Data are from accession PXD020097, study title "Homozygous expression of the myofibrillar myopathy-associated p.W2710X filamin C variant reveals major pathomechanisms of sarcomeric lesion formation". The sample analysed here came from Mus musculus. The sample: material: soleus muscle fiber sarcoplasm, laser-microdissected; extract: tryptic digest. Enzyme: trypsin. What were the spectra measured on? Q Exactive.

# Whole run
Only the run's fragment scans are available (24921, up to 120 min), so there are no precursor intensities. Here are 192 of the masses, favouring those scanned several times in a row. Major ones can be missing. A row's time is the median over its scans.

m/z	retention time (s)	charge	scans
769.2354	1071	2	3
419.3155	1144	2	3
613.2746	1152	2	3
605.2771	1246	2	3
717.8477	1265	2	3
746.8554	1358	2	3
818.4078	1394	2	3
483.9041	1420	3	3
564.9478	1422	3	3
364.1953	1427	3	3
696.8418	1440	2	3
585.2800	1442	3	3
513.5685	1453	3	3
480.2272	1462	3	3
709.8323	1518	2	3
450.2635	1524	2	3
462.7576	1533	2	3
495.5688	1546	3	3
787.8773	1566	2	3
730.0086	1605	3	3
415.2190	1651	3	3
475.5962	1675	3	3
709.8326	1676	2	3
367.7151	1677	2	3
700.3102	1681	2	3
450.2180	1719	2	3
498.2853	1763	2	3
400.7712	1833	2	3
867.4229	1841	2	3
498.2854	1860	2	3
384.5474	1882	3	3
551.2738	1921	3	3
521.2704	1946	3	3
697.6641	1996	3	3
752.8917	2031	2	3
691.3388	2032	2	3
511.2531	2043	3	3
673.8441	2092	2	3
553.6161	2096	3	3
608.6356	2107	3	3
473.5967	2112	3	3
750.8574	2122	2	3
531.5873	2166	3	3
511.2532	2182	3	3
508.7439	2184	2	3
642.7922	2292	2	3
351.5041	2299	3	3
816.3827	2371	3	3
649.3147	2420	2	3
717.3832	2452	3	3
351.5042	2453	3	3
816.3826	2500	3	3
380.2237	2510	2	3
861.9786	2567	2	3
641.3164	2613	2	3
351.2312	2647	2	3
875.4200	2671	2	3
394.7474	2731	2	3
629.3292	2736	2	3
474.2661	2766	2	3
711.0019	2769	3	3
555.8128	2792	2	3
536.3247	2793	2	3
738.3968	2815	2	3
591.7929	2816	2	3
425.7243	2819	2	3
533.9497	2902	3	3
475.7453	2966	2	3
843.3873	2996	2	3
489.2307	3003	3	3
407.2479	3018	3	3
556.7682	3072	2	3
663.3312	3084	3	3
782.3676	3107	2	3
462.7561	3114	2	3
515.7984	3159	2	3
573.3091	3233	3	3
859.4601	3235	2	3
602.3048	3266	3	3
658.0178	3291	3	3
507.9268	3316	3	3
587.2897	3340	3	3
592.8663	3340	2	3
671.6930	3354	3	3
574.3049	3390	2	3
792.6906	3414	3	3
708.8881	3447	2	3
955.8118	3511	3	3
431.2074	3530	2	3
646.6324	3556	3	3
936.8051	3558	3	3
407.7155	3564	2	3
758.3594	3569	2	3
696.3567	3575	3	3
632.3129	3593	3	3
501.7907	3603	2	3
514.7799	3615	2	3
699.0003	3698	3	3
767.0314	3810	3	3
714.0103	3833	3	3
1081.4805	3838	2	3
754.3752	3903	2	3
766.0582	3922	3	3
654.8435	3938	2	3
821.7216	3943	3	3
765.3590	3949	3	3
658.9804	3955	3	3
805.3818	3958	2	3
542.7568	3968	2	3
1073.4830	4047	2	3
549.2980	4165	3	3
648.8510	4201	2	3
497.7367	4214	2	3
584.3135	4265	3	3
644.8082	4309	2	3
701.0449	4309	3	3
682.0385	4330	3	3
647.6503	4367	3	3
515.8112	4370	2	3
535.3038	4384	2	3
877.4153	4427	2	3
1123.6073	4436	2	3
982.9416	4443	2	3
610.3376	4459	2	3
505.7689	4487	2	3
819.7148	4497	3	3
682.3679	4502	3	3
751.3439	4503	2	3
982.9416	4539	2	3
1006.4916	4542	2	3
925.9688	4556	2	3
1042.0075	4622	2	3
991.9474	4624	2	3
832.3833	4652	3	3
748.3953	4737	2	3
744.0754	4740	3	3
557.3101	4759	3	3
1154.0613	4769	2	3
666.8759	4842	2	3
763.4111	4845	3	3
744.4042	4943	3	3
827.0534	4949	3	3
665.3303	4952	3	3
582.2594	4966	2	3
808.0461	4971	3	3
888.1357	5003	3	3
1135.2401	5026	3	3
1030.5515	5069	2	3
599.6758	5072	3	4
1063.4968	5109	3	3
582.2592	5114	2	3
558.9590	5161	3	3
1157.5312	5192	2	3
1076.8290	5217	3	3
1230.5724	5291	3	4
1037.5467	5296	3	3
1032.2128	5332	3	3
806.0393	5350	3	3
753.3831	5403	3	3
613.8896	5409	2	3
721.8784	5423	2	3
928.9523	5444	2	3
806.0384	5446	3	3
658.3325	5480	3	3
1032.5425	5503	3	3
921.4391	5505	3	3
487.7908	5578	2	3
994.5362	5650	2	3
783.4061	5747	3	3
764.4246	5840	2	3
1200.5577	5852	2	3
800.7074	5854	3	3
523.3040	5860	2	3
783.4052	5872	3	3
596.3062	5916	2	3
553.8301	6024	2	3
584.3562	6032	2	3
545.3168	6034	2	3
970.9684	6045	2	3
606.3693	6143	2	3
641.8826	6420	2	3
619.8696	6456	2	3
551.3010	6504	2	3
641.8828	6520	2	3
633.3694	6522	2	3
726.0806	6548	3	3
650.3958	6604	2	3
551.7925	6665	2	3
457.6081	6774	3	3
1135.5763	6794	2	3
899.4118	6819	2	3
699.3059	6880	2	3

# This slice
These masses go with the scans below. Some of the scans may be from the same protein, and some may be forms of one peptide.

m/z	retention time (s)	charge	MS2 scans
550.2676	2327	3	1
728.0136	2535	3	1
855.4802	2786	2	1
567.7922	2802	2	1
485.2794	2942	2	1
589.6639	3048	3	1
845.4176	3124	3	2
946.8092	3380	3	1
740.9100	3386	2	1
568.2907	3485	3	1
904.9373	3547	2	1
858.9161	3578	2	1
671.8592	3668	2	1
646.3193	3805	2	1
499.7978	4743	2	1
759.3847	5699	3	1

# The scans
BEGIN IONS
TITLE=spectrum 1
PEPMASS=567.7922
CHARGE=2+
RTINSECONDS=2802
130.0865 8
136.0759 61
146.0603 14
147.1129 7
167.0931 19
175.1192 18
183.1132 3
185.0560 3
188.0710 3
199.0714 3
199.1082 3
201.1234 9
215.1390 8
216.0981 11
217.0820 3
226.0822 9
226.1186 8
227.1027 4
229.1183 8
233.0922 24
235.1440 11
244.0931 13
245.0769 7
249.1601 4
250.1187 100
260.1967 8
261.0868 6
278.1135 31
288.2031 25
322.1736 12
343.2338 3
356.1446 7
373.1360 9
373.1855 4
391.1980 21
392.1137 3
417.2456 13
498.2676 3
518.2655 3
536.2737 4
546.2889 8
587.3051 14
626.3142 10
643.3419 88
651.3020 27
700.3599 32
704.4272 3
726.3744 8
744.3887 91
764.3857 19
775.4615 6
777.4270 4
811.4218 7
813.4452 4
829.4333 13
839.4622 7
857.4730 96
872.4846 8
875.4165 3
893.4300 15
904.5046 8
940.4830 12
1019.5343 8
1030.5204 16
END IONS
Proposed sequence: NYITPEELR (0.99)
Marked peaks: 136.08 -> immonium Y, 175.12 -> y1, 199.11 -> int(TP), 215.14 -> int(IT), 227.10 -> int(PE), 250.12 -> a2, 261.09 -> b2-NH3, 278.11 -> b2, 288.20 -> y2, 322.17 -> y5 2+, 356.14 -> int(PEE), 373.19 -> b3-H2O, 391.20 -> b3, 417.25 -> y3, 546.29 -> y4, 626.31 -> y5-NH3, 643.34 -> y5, 726.37 -> y6-H2O, 744.39 -> y6, 839.46 -> y7-H2O, 857.47 -> y7
Likely interfering peptide: NEEIDEM[Oxidation]IK, charge 2, m/z 568.76; its peaks: 147.11 -> y1, 244.09 -> b2, 260.20 -> y2, 373.14 -> b3, 536.27 -> y4, 651.30 -> y5, 764.39 -> y6, 893.43 -> y7

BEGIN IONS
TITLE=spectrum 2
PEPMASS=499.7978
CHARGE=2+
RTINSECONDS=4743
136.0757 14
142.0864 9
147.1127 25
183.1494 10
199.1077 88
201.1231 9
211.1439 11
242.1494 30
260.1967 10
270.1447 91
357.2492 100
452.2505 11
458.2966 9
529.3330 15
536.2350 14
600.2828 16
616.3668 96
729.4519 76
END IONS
Proposed sequence: [Formyl]-IGALSATPLK (0.90)
Marked peaks: 142.09 -> b1, 147.11 -> y1, 183.15 -> int(PL-CO), 199.11 -> b2, 201.12 -> int(LS), 211.14 -> int(PL), 242.15 -> a3, 260.20 -> y2, 270.14 -> b3, 357.25 -> y3, 452.25 -> b5-H2O, 458.30 -> y4, 529.33 -> y5, 616.37 -> y6, 729.45 -> y7

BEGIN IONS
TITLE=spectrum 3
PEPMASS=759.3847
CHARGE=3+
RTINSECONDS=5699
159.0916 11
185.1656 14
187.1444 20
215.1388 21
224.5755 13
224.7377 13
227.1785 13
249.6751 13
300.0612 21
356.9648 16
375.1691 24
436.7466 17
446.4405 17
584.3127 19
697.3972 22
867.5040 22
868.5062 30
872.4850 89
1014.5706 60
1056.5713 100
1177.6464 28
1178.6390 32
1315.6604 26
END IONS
Proposed sequence: TLC[Carbamidomethyl]LTC[Carbamidomethyl]VISGDPSPEISWLK (0.90)
Marked peaks: 159.09 -> immonium W, 187.14 -> a2, 215.14 -> b2, 375.17 -> b3, 436.75 -> y7 2+, 872.49 -> y7, 1056.57 -> y9, 1315.66 -> y12

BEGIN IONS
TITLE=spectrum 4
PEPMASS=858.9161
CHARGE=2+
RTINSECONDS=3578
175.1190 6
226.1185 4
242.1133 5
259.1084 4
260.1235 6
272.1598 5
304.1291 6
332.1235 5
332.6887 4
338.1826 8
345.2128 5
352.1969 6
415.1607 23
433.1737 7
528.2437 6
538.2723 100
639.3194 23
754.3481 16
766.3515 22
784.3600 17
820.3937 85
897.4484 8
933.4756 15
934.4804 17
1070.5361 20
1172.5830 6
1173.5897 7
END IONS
Proposed sequence: DAEAAKSFILDM[Oxidation]YAR (0.60) / something unlisted (0.40)
Marked peaks: 175.12 -> y1, 766.35 -> y6-H2O, 784.36 -> y6, 820.39 -> b8, 897.45 -> y7, 933.48 -> b9, 934.48 -> b9 isotope

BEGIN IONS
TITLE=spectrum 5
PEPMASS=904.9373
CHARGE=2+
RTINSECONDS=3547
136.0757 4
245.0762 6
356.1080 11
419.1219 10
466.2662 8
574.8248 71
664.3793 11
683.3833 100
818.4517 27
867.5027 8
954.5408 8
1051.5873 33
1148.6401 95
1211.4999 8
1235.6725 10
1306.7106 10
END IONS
Proposed sequence: EEDEASPPSALPPGLGSR (0.90)
Marked peaks: 245.08 -> int(ED), 356.11 -> b3-H2O, 466.27 -> int(PPSAL), 574.82 -> y12 2+, 683.38 -> y7, 867.50 -> y9, 954.54 -> y10, 1051.59 -> y11, 1148.64 -> y12, 1235.67 -> y13, 1306.71 -> y14

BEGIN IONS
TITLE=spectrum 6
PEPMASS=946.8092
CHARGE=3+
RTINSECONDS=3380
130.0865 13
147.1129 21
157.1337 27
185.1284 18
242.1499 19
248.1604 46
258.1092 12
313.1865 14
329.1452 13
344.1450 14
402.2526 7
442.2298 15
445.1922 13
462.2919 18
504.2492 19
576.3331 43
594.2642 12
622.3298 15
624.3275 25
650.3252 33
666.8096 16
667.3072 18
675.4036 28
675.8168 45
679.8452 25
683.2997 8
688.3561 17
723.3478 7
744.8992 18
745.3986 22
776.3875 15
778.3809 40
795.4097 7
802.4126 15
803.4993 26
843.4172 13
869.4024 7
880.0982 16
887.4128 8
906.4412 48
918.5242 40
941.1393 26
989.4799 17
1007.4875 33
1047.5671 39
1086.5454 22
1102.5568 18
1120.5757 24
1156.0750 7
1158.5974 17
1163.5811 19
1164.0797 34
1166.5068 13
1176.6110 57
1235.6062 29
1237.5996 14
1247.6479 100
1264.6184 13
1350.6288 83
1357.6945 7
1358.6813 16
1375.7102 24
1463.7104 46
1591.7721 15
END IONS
Proposed sequence: ALQEAHQQTLDDLQAEEDKVNTLTK (0.99)
Marked peaks: 130.09 -> y1-NH3, 147.11 -> y1, 157.13 -> a2, 185.13 -> b2, 242.15 -> int(LQ), 248.16 -> y2, 258.11 -> int(QE), 313.19 -> b3, 329.15 -> int(QEA), 344.15 -> int(LDD), 402.25 -> y7 2+, 442.23 -> b4, 445.19 -> int(TLDD), 462.29 -> y4, 504.25 -> b9 2+, 576.33 -> y5, 622.33 -> a6, 624.33 -> y11 2+, 650.33 -> b6, 666.81 -> b12-H2O 2+, 667.31 -> b12-NH3 2+, 675.40 -> y6, 675.82 -> b12 2+, 679.85 -> y12-NH3 2+, 688.36 -> y12 2+, 723.35 -> b13-H2O 2+, 744.90 -> y13 2+, 745.40 -> y13 2+ isotope, 778.38 -> b7, 802.41 -> y14 2+, 803.50 -> y7, 906.44 -> b8, 918.52 -> y8, 941.14 -> precursor-NH3 3+, 989.48 -> b9-H2O, 1007.49 -> b9, 1047.57 -> y9, 1086.55 -> y19-NH3 2+, 1102.56 -> b10-H2O, 1120.58 -> b10, 1158.60 -> y10-H2O, 1163.58 -> y20 2+, 1164.08 -> y20 2+ isotope, 1176.61 -> y10, 1235.61 -> b11, 1247.65 -> y11, 1350.63 -> b12, 1357.69 -> y12-H2O, 1358.68 -> y12-NH3, 1375.71 -> y12, 1463.71 -> b13, 1591.77 -> b14

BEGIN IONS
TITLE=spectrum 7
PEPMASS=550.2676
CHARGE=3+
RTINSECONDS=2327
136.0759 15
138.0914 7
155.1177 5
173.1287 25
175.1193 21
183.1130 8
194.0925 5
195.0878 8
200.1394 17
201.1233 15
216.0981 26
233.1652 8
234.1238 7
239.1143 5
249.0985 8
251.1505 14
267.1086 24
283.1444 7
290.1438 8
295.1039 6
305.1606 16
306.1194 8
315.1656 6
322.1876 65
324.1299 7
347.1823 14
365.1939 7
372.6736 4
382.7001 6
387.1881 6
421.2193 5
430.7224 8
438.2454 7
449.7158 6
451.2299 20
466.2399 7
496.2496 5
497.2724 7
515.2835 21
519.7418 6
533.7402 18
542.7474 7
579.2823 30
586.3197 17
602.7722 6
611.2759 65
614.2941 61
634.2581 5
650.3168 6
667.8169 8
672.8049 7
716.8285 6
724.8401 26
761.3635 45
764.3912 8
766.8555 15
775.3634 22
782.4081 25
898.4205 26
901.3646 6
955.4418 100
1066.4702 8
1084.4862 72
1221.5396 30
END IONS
Proposed sequence: VTNLHEGHFYEFR (0.99)
Marked peaks: 136.08 -> immonium Y, 173.13 -> a2, 175.12 -> y1, 183.11 -> b2-H2O, 195.09 -> int(GH), 201.12 -> b2, 216.10 -> int(TN), 239.11 -> int(HE-CO), 249.10 -> int(HE-H2O), 251.15 -> int(LH), 267.11 -> int(HE), 305.16 -> y2-NH3, 306.12 -> int(HEG-H2O), 315.17 -> b3, 322.19 -> y2, 324.13 -> int(HEG), 365.19 -> int(NLH), 372.67 -> y5-NH3 2+, 449.72 -> y6 2+, 451.23 -> y3, 466.24 -> int(TNLH), 533.74 -> y8-H2O 2+, 542.75 -> y8 2+, 611.28 -> y9 2+, 614.29 -> y4, 667.82 -> y10 2+, 724.84 -> y11 2+, 761.36 -> y5, 766.86 -> y12-NH3 2+, 775.36 -> y12 2+, 898.42 -> y6, 955.44 -> y7, 1066.47 -> y8-H2O, 1084.49 -> y8, 1221.54 -> y9

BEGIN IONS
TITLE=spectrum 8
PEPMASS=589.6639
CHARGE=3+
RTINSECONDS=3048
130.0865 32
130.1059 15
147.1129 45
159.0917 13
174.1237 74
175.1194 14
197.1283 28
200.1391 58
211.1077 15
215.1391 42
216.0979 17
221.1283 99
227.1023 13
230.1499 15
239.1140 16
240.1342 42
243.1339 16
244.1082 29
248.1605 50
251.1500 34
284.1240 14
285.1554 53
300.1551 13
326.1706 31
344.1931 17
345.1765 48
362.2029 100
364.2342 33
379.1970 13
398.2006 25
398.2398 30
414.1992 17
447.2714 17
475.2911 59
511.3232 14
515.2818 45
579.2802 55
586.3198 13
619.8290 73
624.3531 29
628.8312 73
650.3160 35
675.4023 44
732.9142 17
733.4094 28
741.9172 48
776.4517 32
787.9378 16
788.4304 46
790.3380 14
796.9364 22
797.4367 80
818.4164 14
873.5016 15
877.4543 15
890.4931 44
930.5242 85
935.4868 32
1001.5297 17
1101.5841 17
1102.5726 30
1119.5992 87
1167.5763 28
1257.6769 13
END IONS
Proposed sequence: [Carbamidomethyl]-VQLLHTQNTSLINTK (0.70) / something unlisted (0.30)
Marked peaks: 130.09 -> y1-NH3, 147.11 -> y1, 216.10 -> int(NT), 230.15 -> y2-H2O, 239.11 -> int(HT), 248.16 -> y2, 251.15 -> int(LH), 285.16 -> b2, 344.19 -> y3-H2O, 345.18 -> y3-NH3, 362.20 -> y3, 364.23 -> int(LLH), 398.24 -> b3, 475.29 -> y4, 511.32 -> b4, 619.83 -> y11-H2O 2+, 628.83 -> y11 2+, 675.40 -> y6, 732.91 -> y13-H2O 2+, 733.41 -> y13-NH3 2+, 741.92 -> y13 2+, 776.45 -> y7, 796.94 -> y14-H2O 2+, 797.44 -> y14-NH3 2+, 890.49 -> y8, 1001.53 -> y9-NH3, 1101.58 -> y10-H2O, 1102.57 -> y10-NH3, 1119.60 -> y10

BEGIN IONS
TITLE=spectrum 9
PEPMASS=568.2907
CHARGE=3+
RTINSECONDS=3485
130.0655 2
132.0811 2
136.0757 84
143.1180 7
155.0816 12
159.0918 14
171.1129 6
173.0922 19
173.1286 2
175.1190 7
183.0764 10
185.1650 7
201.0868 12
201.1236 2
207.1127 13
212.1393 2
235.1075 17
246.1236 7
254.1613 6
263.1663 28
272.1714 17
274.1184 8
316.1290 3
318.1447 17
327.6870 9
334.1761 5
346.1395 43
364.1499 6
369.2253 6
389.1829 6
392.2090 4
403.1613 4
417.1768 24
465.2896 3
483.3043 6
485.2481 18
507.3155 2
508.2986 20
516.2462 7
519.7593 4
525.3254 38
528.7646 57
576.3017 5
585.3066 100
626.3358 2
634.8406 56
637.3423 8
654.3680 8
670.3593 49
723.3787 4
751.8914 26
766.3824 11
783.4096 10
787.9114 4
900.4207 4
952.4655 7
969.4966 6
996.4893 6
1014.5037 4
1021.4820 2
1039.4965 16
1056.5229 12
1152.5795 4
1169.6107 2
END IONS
Proposed sequence: EAYAVLSWEEPRPR (0.99)
Marked peaks: 136.08 -> immonium Y, 143.12 -> int(AV-CO), 159.09 -> immonium W, 171.11 -> int(AV), 173.09 -> a2, 173.13 -> int(LS-CO), 175.12 -> y1, 183.08 -> b2-H2O, 201.09 -> b2, 201.12 -> int(LS), 207.11 -> int(AY-CO), 235.11 -> int(AY), 246.12 -> int(SW-CO), 254.16 -> y2-H2O, 263.17 -> y4 2+, 272.17 -> y2, 274.12 -> int(SW), 316.13 -> int(WE), 327.69 -> y5 2+, 334.18 -> int(YAV), 346.14 -> b3-H2O, 364.15 -> b3, 392.21 -> y6 2+, 403.16 -> int(SWE), 417.18 -> b4-H2O, 485.25 -> y7 2+, 507.32 -> y4-H2O, 508.30 -> y4-NH3, 516.25 -> b5-H2O, 519.76 -> y8-H2O 2+, 525.33 -> y4, 528.76 -> y8 2+, 576.30 -> y9-H2O 2+, 585.31 -> y9 2+, 634.84 -> y10 2+, 637.34 -> y5-NH3, 654.37 -> y5, 670.36 -> y11 2+, 751.89 -> y12 2+, 766.38 -> y6-NH3, 783.41 -> y6, 952.47 -> y7-NH3, 969.50 -> y7, 1039.50 -> y8-NH3, 1056.52 -> y8, 1152.58 -> y9-NH3, 1169.61 -> y9

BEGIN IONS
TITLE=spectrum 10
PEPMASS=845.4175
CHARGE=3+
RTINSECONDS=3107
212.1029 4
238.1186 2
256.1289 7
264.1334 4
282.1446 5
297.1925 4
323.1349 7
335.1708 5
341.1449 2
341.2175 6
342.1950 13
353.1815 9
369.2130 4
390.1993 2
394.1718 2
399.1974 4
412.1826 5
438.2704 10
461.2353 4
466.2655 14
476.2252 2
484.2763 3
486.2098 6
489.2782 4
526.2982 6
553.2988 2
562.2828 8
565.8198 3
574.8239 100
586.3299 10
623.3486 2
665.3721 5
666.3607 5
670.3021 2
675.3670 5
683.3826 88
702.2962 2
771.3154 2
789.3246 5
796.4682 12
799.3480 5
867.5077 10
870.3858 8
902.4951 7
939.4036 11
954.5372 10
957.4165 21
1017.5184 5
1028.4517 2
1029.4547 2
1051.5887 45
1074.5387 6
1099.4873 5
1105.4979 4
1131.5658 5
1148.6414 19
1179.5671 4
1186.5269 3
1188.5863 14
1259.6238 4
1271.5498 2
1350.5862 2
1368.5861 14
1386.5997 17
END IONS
Against scan 5, the neutral mass is about 725.37 Da heavier. Shared peaks include scan 5's y7, y9, y10, y11, y12 and y12 2+.
Proposed sequence: EAGTAPAKEEDEASPPSALPPGLGSR (0.90)
Marked peaks: 238.12 -> int(ASP-H2O), 256.13 -> int(ASP), 264.13 -> int(SPP-H2O), 282.14 -> int(SPP), 297.19 -> int(PAK), 341.14 -> b4-H2O, 342.20 -> y7 2+, 353.18 -> int(ASPP), 369.21 -> int(PSAL), 412.18 -> b5-H2O, 466.27 -> int(PPSAL), 489.28 -> y5, 526.30 -> y11 2+, 565.82 -> y12-H2O 2+, 574.82 -> y12 2+, 586.33 -> y6, 665.37 -> y7-H2O, 666.36 -> y7-NH3, 670.30 -> int(PAKEED), 683.38 -> y7, 796.47 -> y8, 867.51 -> y9, 954.54 -> y10, 1051.59 -> y11, 1099.49 -> b11, 1148.64 -> y12, 1368.59 -> b14-H2O, 1386.60 -> b14

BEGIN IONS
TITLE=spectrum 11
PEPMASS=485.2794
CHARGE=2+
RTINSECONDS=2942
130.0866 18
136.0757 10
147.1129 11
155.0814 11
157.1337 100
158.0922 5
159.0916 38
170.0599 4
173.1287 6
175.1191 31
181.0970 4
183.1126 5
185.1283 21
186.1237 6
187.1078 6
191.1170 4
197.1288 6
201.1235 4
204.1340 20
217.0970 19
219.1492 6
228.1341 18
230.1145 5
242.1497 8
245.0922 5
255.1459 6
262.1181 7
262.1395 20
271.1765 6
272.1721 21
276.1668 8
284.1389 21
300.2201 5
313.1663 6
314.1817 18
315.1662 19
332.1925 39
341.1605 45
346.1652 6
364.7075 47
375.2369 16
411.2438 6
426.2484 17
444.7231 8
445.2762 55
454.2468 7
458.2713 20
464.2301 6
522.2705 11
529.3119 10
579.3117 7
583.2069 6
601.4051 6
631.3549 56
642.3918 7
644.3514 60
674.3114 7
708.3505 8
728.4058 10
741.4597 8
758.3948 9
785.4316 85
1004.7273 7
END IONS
Proposed sequence: AIGPWIQGK (0.99)
Marked peaks: 130.09 -> y1-NH3, 147.11 -> y1, 155.08 -> int(GP), 157.13 -> a2, 159.09 -> immonium W, 185.13 -> b2, 186.12 -> y2-H2O, 187.11 -> y2-NH3, 204.13 -> y2, 242.15 -> b3, 284.14 -> int(PW), 314.18 -> y3-H2O, 315.17 -> y3-NH3, 332.19 -> y3, 341.16 -> int(GPW), 364.71 -> y6 2+, 445.28 -> y4, 454.25 -> int(IGPW), 631.35 -> y5, 728.41 -> y6, 785.43 -> y7

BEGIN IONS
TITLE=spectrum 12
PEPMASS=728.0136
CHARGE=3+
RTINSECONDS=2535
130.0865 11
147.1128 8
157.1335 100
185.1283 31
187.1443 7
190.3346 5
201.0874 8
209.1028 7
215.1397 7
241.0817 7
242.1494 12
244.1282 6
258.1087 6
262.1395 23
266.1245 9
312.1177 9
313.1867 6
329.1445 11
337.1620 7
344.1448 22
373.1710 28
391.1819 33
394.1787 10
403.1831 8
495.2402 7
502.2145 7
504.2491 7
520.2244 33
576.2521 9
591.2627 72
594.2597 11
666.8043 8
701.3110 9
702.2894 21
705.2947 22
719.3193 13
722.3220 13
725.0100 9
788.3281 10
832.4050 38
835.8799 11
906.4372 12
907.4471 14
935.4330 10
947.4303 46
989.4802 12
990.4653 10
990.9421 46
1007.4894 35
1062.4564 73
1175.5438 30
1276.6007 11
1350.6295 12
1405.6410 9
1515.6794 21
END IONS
Compared with scan 6, the neutral mass is about 656.39 Da lighter. Recurring here: scan 6's b2, b3, b8, b9, b9 2+, b12 and y1. Shifted by that mass: scan 6's y8 to 262.14 (y2 here), y9 to 391.18 (y3 here), y10 to 520.22 (y4 here), y11 to 591.26 (y5 here), y12 to 719.32 (y6 here).
Proposed sequence: ALQEAHQQTLDDLQAEEDK (0.99)
Marked peaks: 130.09 -> y1-NH3, 147.11 -> y1, 157.13 -> a2, 185.13 -> b2, 187.14 -> int(TL-CO), 201.09 -> int(EA), 209.10 -> int(AH), 215.14 -> int(TL), 242.15 -> int(LQ), 244.13 -> y2-H2O, 258.11 -> int(QE), 262.14 -> y2, 266.12 -> int(HQ), 313.19 -> b3, 329.14 -> int(QEA), 337.16 -> int(AHQ), 344.14 -> int(LDD), 373.17 -> y3-H2O, 391.18 -> y3, 495.24 -> b9-H2O 2+, 502.21 -> y4-H2O, 504.25 -> b9 2+, 520.22 -> y4, 591.26 -> y5, 701.31 -> y6-H2O, 702.29 -> y6-NH3, 719.32 -> y6, 832.41 -> y7, 906.44 -> b8, 907.45 -> b8 isotope, 935.43 -> y16 2+, 947.43 -> y8, 989.48 -> b9-H2O, 990.47 -> b9-NH3, 990.94 -> y17-NH3 2+, 1007.49 -> b9, 1062.46 -> y9, 1175.54 -> y10, 1276.60 -> y11, 1350.63 -> b12, 1515.68 -> y13-NH3

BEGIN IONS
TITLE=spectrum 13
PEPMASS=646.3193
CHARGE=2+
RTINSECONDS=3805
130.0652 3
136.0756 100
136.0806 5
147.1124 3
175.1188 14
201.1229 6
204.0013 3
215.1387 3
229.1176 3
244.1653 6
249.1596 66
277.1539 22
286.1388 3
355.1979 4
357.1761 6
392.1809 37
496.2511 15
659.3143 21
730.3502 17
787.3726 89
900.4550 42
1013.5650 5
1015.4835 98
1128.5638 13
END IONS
Proposed sequence: YLDLGAYYSAR (0.99)
Marked peaks: 136.08 -> immonium Y, 175.12 -> y1, 201.12 -> int(LD-CO), 229.12 -> int(LD), 249.16 -> a2, 277.15 -> b2, 286.14 -> int(DLG), 357.18 -> int(DLGA), 392.18 -> b3, 496.25 -> y4, 659.31 -> y5, 730.35 -> y6, 787.37 -> y7, 900.46 -> y8, 1015.48 -> y9, 1128.56 -> y10

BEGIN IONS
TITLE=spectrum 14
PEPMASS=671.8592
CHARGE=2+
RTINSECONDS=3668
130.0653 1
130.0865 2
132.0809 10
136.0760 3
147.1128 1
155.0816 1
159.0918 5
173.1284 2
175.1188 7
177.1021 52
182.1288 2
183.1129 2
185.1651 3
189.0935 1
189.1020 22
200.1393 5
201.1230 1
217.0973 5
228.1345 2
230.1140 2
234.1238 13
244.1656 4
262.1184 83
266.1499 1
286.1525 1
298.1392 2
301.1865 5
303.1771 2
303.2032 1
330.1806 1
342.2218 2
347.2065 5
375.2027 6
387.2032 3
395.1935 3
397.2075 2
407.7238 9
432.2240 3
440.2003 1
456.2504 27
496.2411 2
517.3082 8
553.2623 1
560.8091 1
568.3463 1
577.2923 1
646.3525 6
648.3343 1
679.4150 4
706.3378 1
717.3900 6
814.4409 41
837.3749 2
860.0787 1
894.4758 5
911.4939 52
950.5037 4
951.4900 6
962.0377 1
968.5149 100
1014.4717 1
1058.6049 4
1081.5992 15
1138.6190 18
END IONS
Proposed sequence: no peptide assigned

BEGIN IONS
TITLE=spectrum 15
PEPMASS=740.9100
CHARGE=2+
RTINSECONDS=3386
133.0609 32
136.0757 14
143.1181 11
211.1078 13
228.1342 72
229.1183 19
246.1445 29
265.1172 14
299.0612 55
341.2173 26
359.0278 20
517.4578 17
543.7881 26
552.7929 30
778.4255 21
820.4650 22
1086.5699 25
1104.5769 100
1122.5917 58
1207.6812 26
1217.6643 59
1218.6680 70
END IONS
Proposed sequence: VQLLHTQNTSLIN (0.99)
Marked peaks: 133.06 -> y1, 211.11 -> b2-NH3, 228.13 -> b2, 229.12 -> y2-NH3, 246.14 -> y2, 341.22 -> b3, 552.79 -> b10-H2O 2+, 820.47 -> b7, 1104.58 -> b10-H2O, 1122.59 -> b10, 1217.66 -> b11-H2O, 1218.67 -> b11-H2O isotope

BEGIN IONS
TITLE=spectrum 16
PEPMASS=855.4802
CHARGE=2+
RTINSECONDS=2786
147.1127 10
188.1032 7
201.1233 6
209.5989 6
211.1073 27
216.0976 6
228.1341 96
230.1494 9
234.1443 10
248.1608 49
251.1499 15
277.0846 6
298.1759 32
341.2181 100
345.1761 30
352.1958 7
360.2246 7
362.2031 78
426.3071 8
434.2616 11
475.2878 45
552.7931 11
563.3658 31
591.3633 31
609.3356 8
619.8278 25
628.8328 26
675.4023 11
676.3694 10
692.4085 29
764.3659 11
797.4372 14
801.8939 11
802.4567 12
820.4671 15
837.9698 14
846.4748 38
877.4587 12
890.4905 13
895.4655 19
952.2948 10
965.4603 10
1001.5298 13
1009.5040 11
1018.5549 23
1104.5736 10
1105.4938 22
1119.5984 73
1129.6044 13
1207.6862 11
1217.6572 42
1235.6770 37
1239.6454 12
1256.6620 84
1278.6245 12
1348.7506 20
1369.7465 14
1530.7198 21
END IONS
Against scan 15, the neutral mass is about 229.14 Da heavier. Recurring here: that scan's b2, b3 and b7. Moved by the same mass: that scan's y1 to 362.20 (y3 here), y2 to 475.29 (y4 here).
Proposed sequence: VQLLHTQNTSLINTK (0.99)
Marked peaks: 147.11 -> y1, 188.10 -> int(NT-CO), 201.12 -> int(SL), 211.11 -> b2-NH3, 216.10 -> int(NT), 228.13 -> b2, 230.15 -> y2-H2O, 248.16 -> y2, 251.15 -> int(LH), 341.22 -> b3, 345.18 -> y3-NH3, 352.20 -> int(LHT), 362.20 -> y3, 475.29 -> y4, 552.79 -> b10-H2O 2+, 563.37 -> a5, 591.36 -> b5, 609.34 -> b11-H2O 2+, 619.83 -> y11-H2O 2+, 628.83 -> y11 2+, 675.40 -> y6, 676.37 -> y12-H2O 2+, 692.41 -> b6, 797.44 -> y14-NH3 2+, 802.46 -> b7-H2O, 820.47 -> b7, 846.47 -> precursor-H2O 2+, 890.49 -> y8, 1001.53 -> y9-NH3, 1018.55 -> y9, 1104.57 -> b10-H2O, 1119.60 -> y10, 1207.69 -> a11, 1217.66 -> b11-H2O, 1235.68 -> b11, 1256.66 -> y11, 1348.75 -> b12, 1369.75 -> y12

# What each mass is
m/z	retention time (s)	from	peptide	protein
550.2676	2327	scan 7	VTNLHEGHFYEFR	Myom3
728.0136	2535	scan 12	ALQEAHQQTLDDLQAEEDK	Myh2 (or a close relative)
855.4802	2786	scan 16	VQLLHTQNTSLINTK	Myh2 (or a close relative)
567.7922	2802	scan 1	NYITPEELR	Actn3
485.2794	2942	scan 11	AIGPWIQGK	Actn3
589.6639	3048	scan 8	[Carbamidomethyl]-VQLLHTQNTSLINTK (uncertain)	Myh2 (or a close relative), if the peptide is right
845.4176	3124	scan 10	EAGTAPAKEEDEASPPSALPPGLGSR	Mybpc1
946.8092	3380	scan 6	ALQEAHQQTLDDLQAEEDKVNTLTK	Myh2 (or a close relative)
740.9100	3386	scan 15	VQLLHTQNTSLIN	Myh2 (or a close relative)
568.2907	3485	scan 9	EAYAVLSWEEPRPR	Myom3
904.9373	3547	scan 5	EEDEASPPSALPPGLGSR	Mybpc1
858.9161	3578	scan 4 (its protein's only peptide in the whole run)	DAEAAKSFILDM[Oxidation]YAR (uncertain)	Gna15, if the peptide is right (rests on one peptide)
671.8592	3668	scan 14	unassigned	-
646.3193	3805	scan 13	YLDLGAYYSAR	Ndufb10
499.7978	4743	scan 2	[Formyl]-IGALSATPLK	Myom3
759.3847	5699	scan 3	TLC[Carbamidomethyl]LTC[Carbamidomethyl]VISGDPSPEISWLK	Myom3

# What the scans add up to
- Scans 1 and 11: 2 peptides of Alpha-actinin-3 (Actn3, O88990). These scans cover residues 654-662 and 849-857 of its 900 residues.
- Scans 2, 3, 7 and 9: 4 peptides of Myomesin-3 (Myom3, A2ABU4). These scans cover residues 515-528, 763-775, 1221-1230 and 1353-1372 of its 1439 residues.
- Scans 5 and 10: 2 peptides of MyBP-C slow (Mybpc1, G0YZM8). These scans cover residues 27-52 of its 285 residues.
- Scans 6, 12, 15 and 16: 4 peptides of Myosin-2 (Myh2, G3UW82). These scans cover residues 1005-1029 and 1720-1734 of its 1942 residues. Each could also come from a close relative. Scan 8 may belong here too.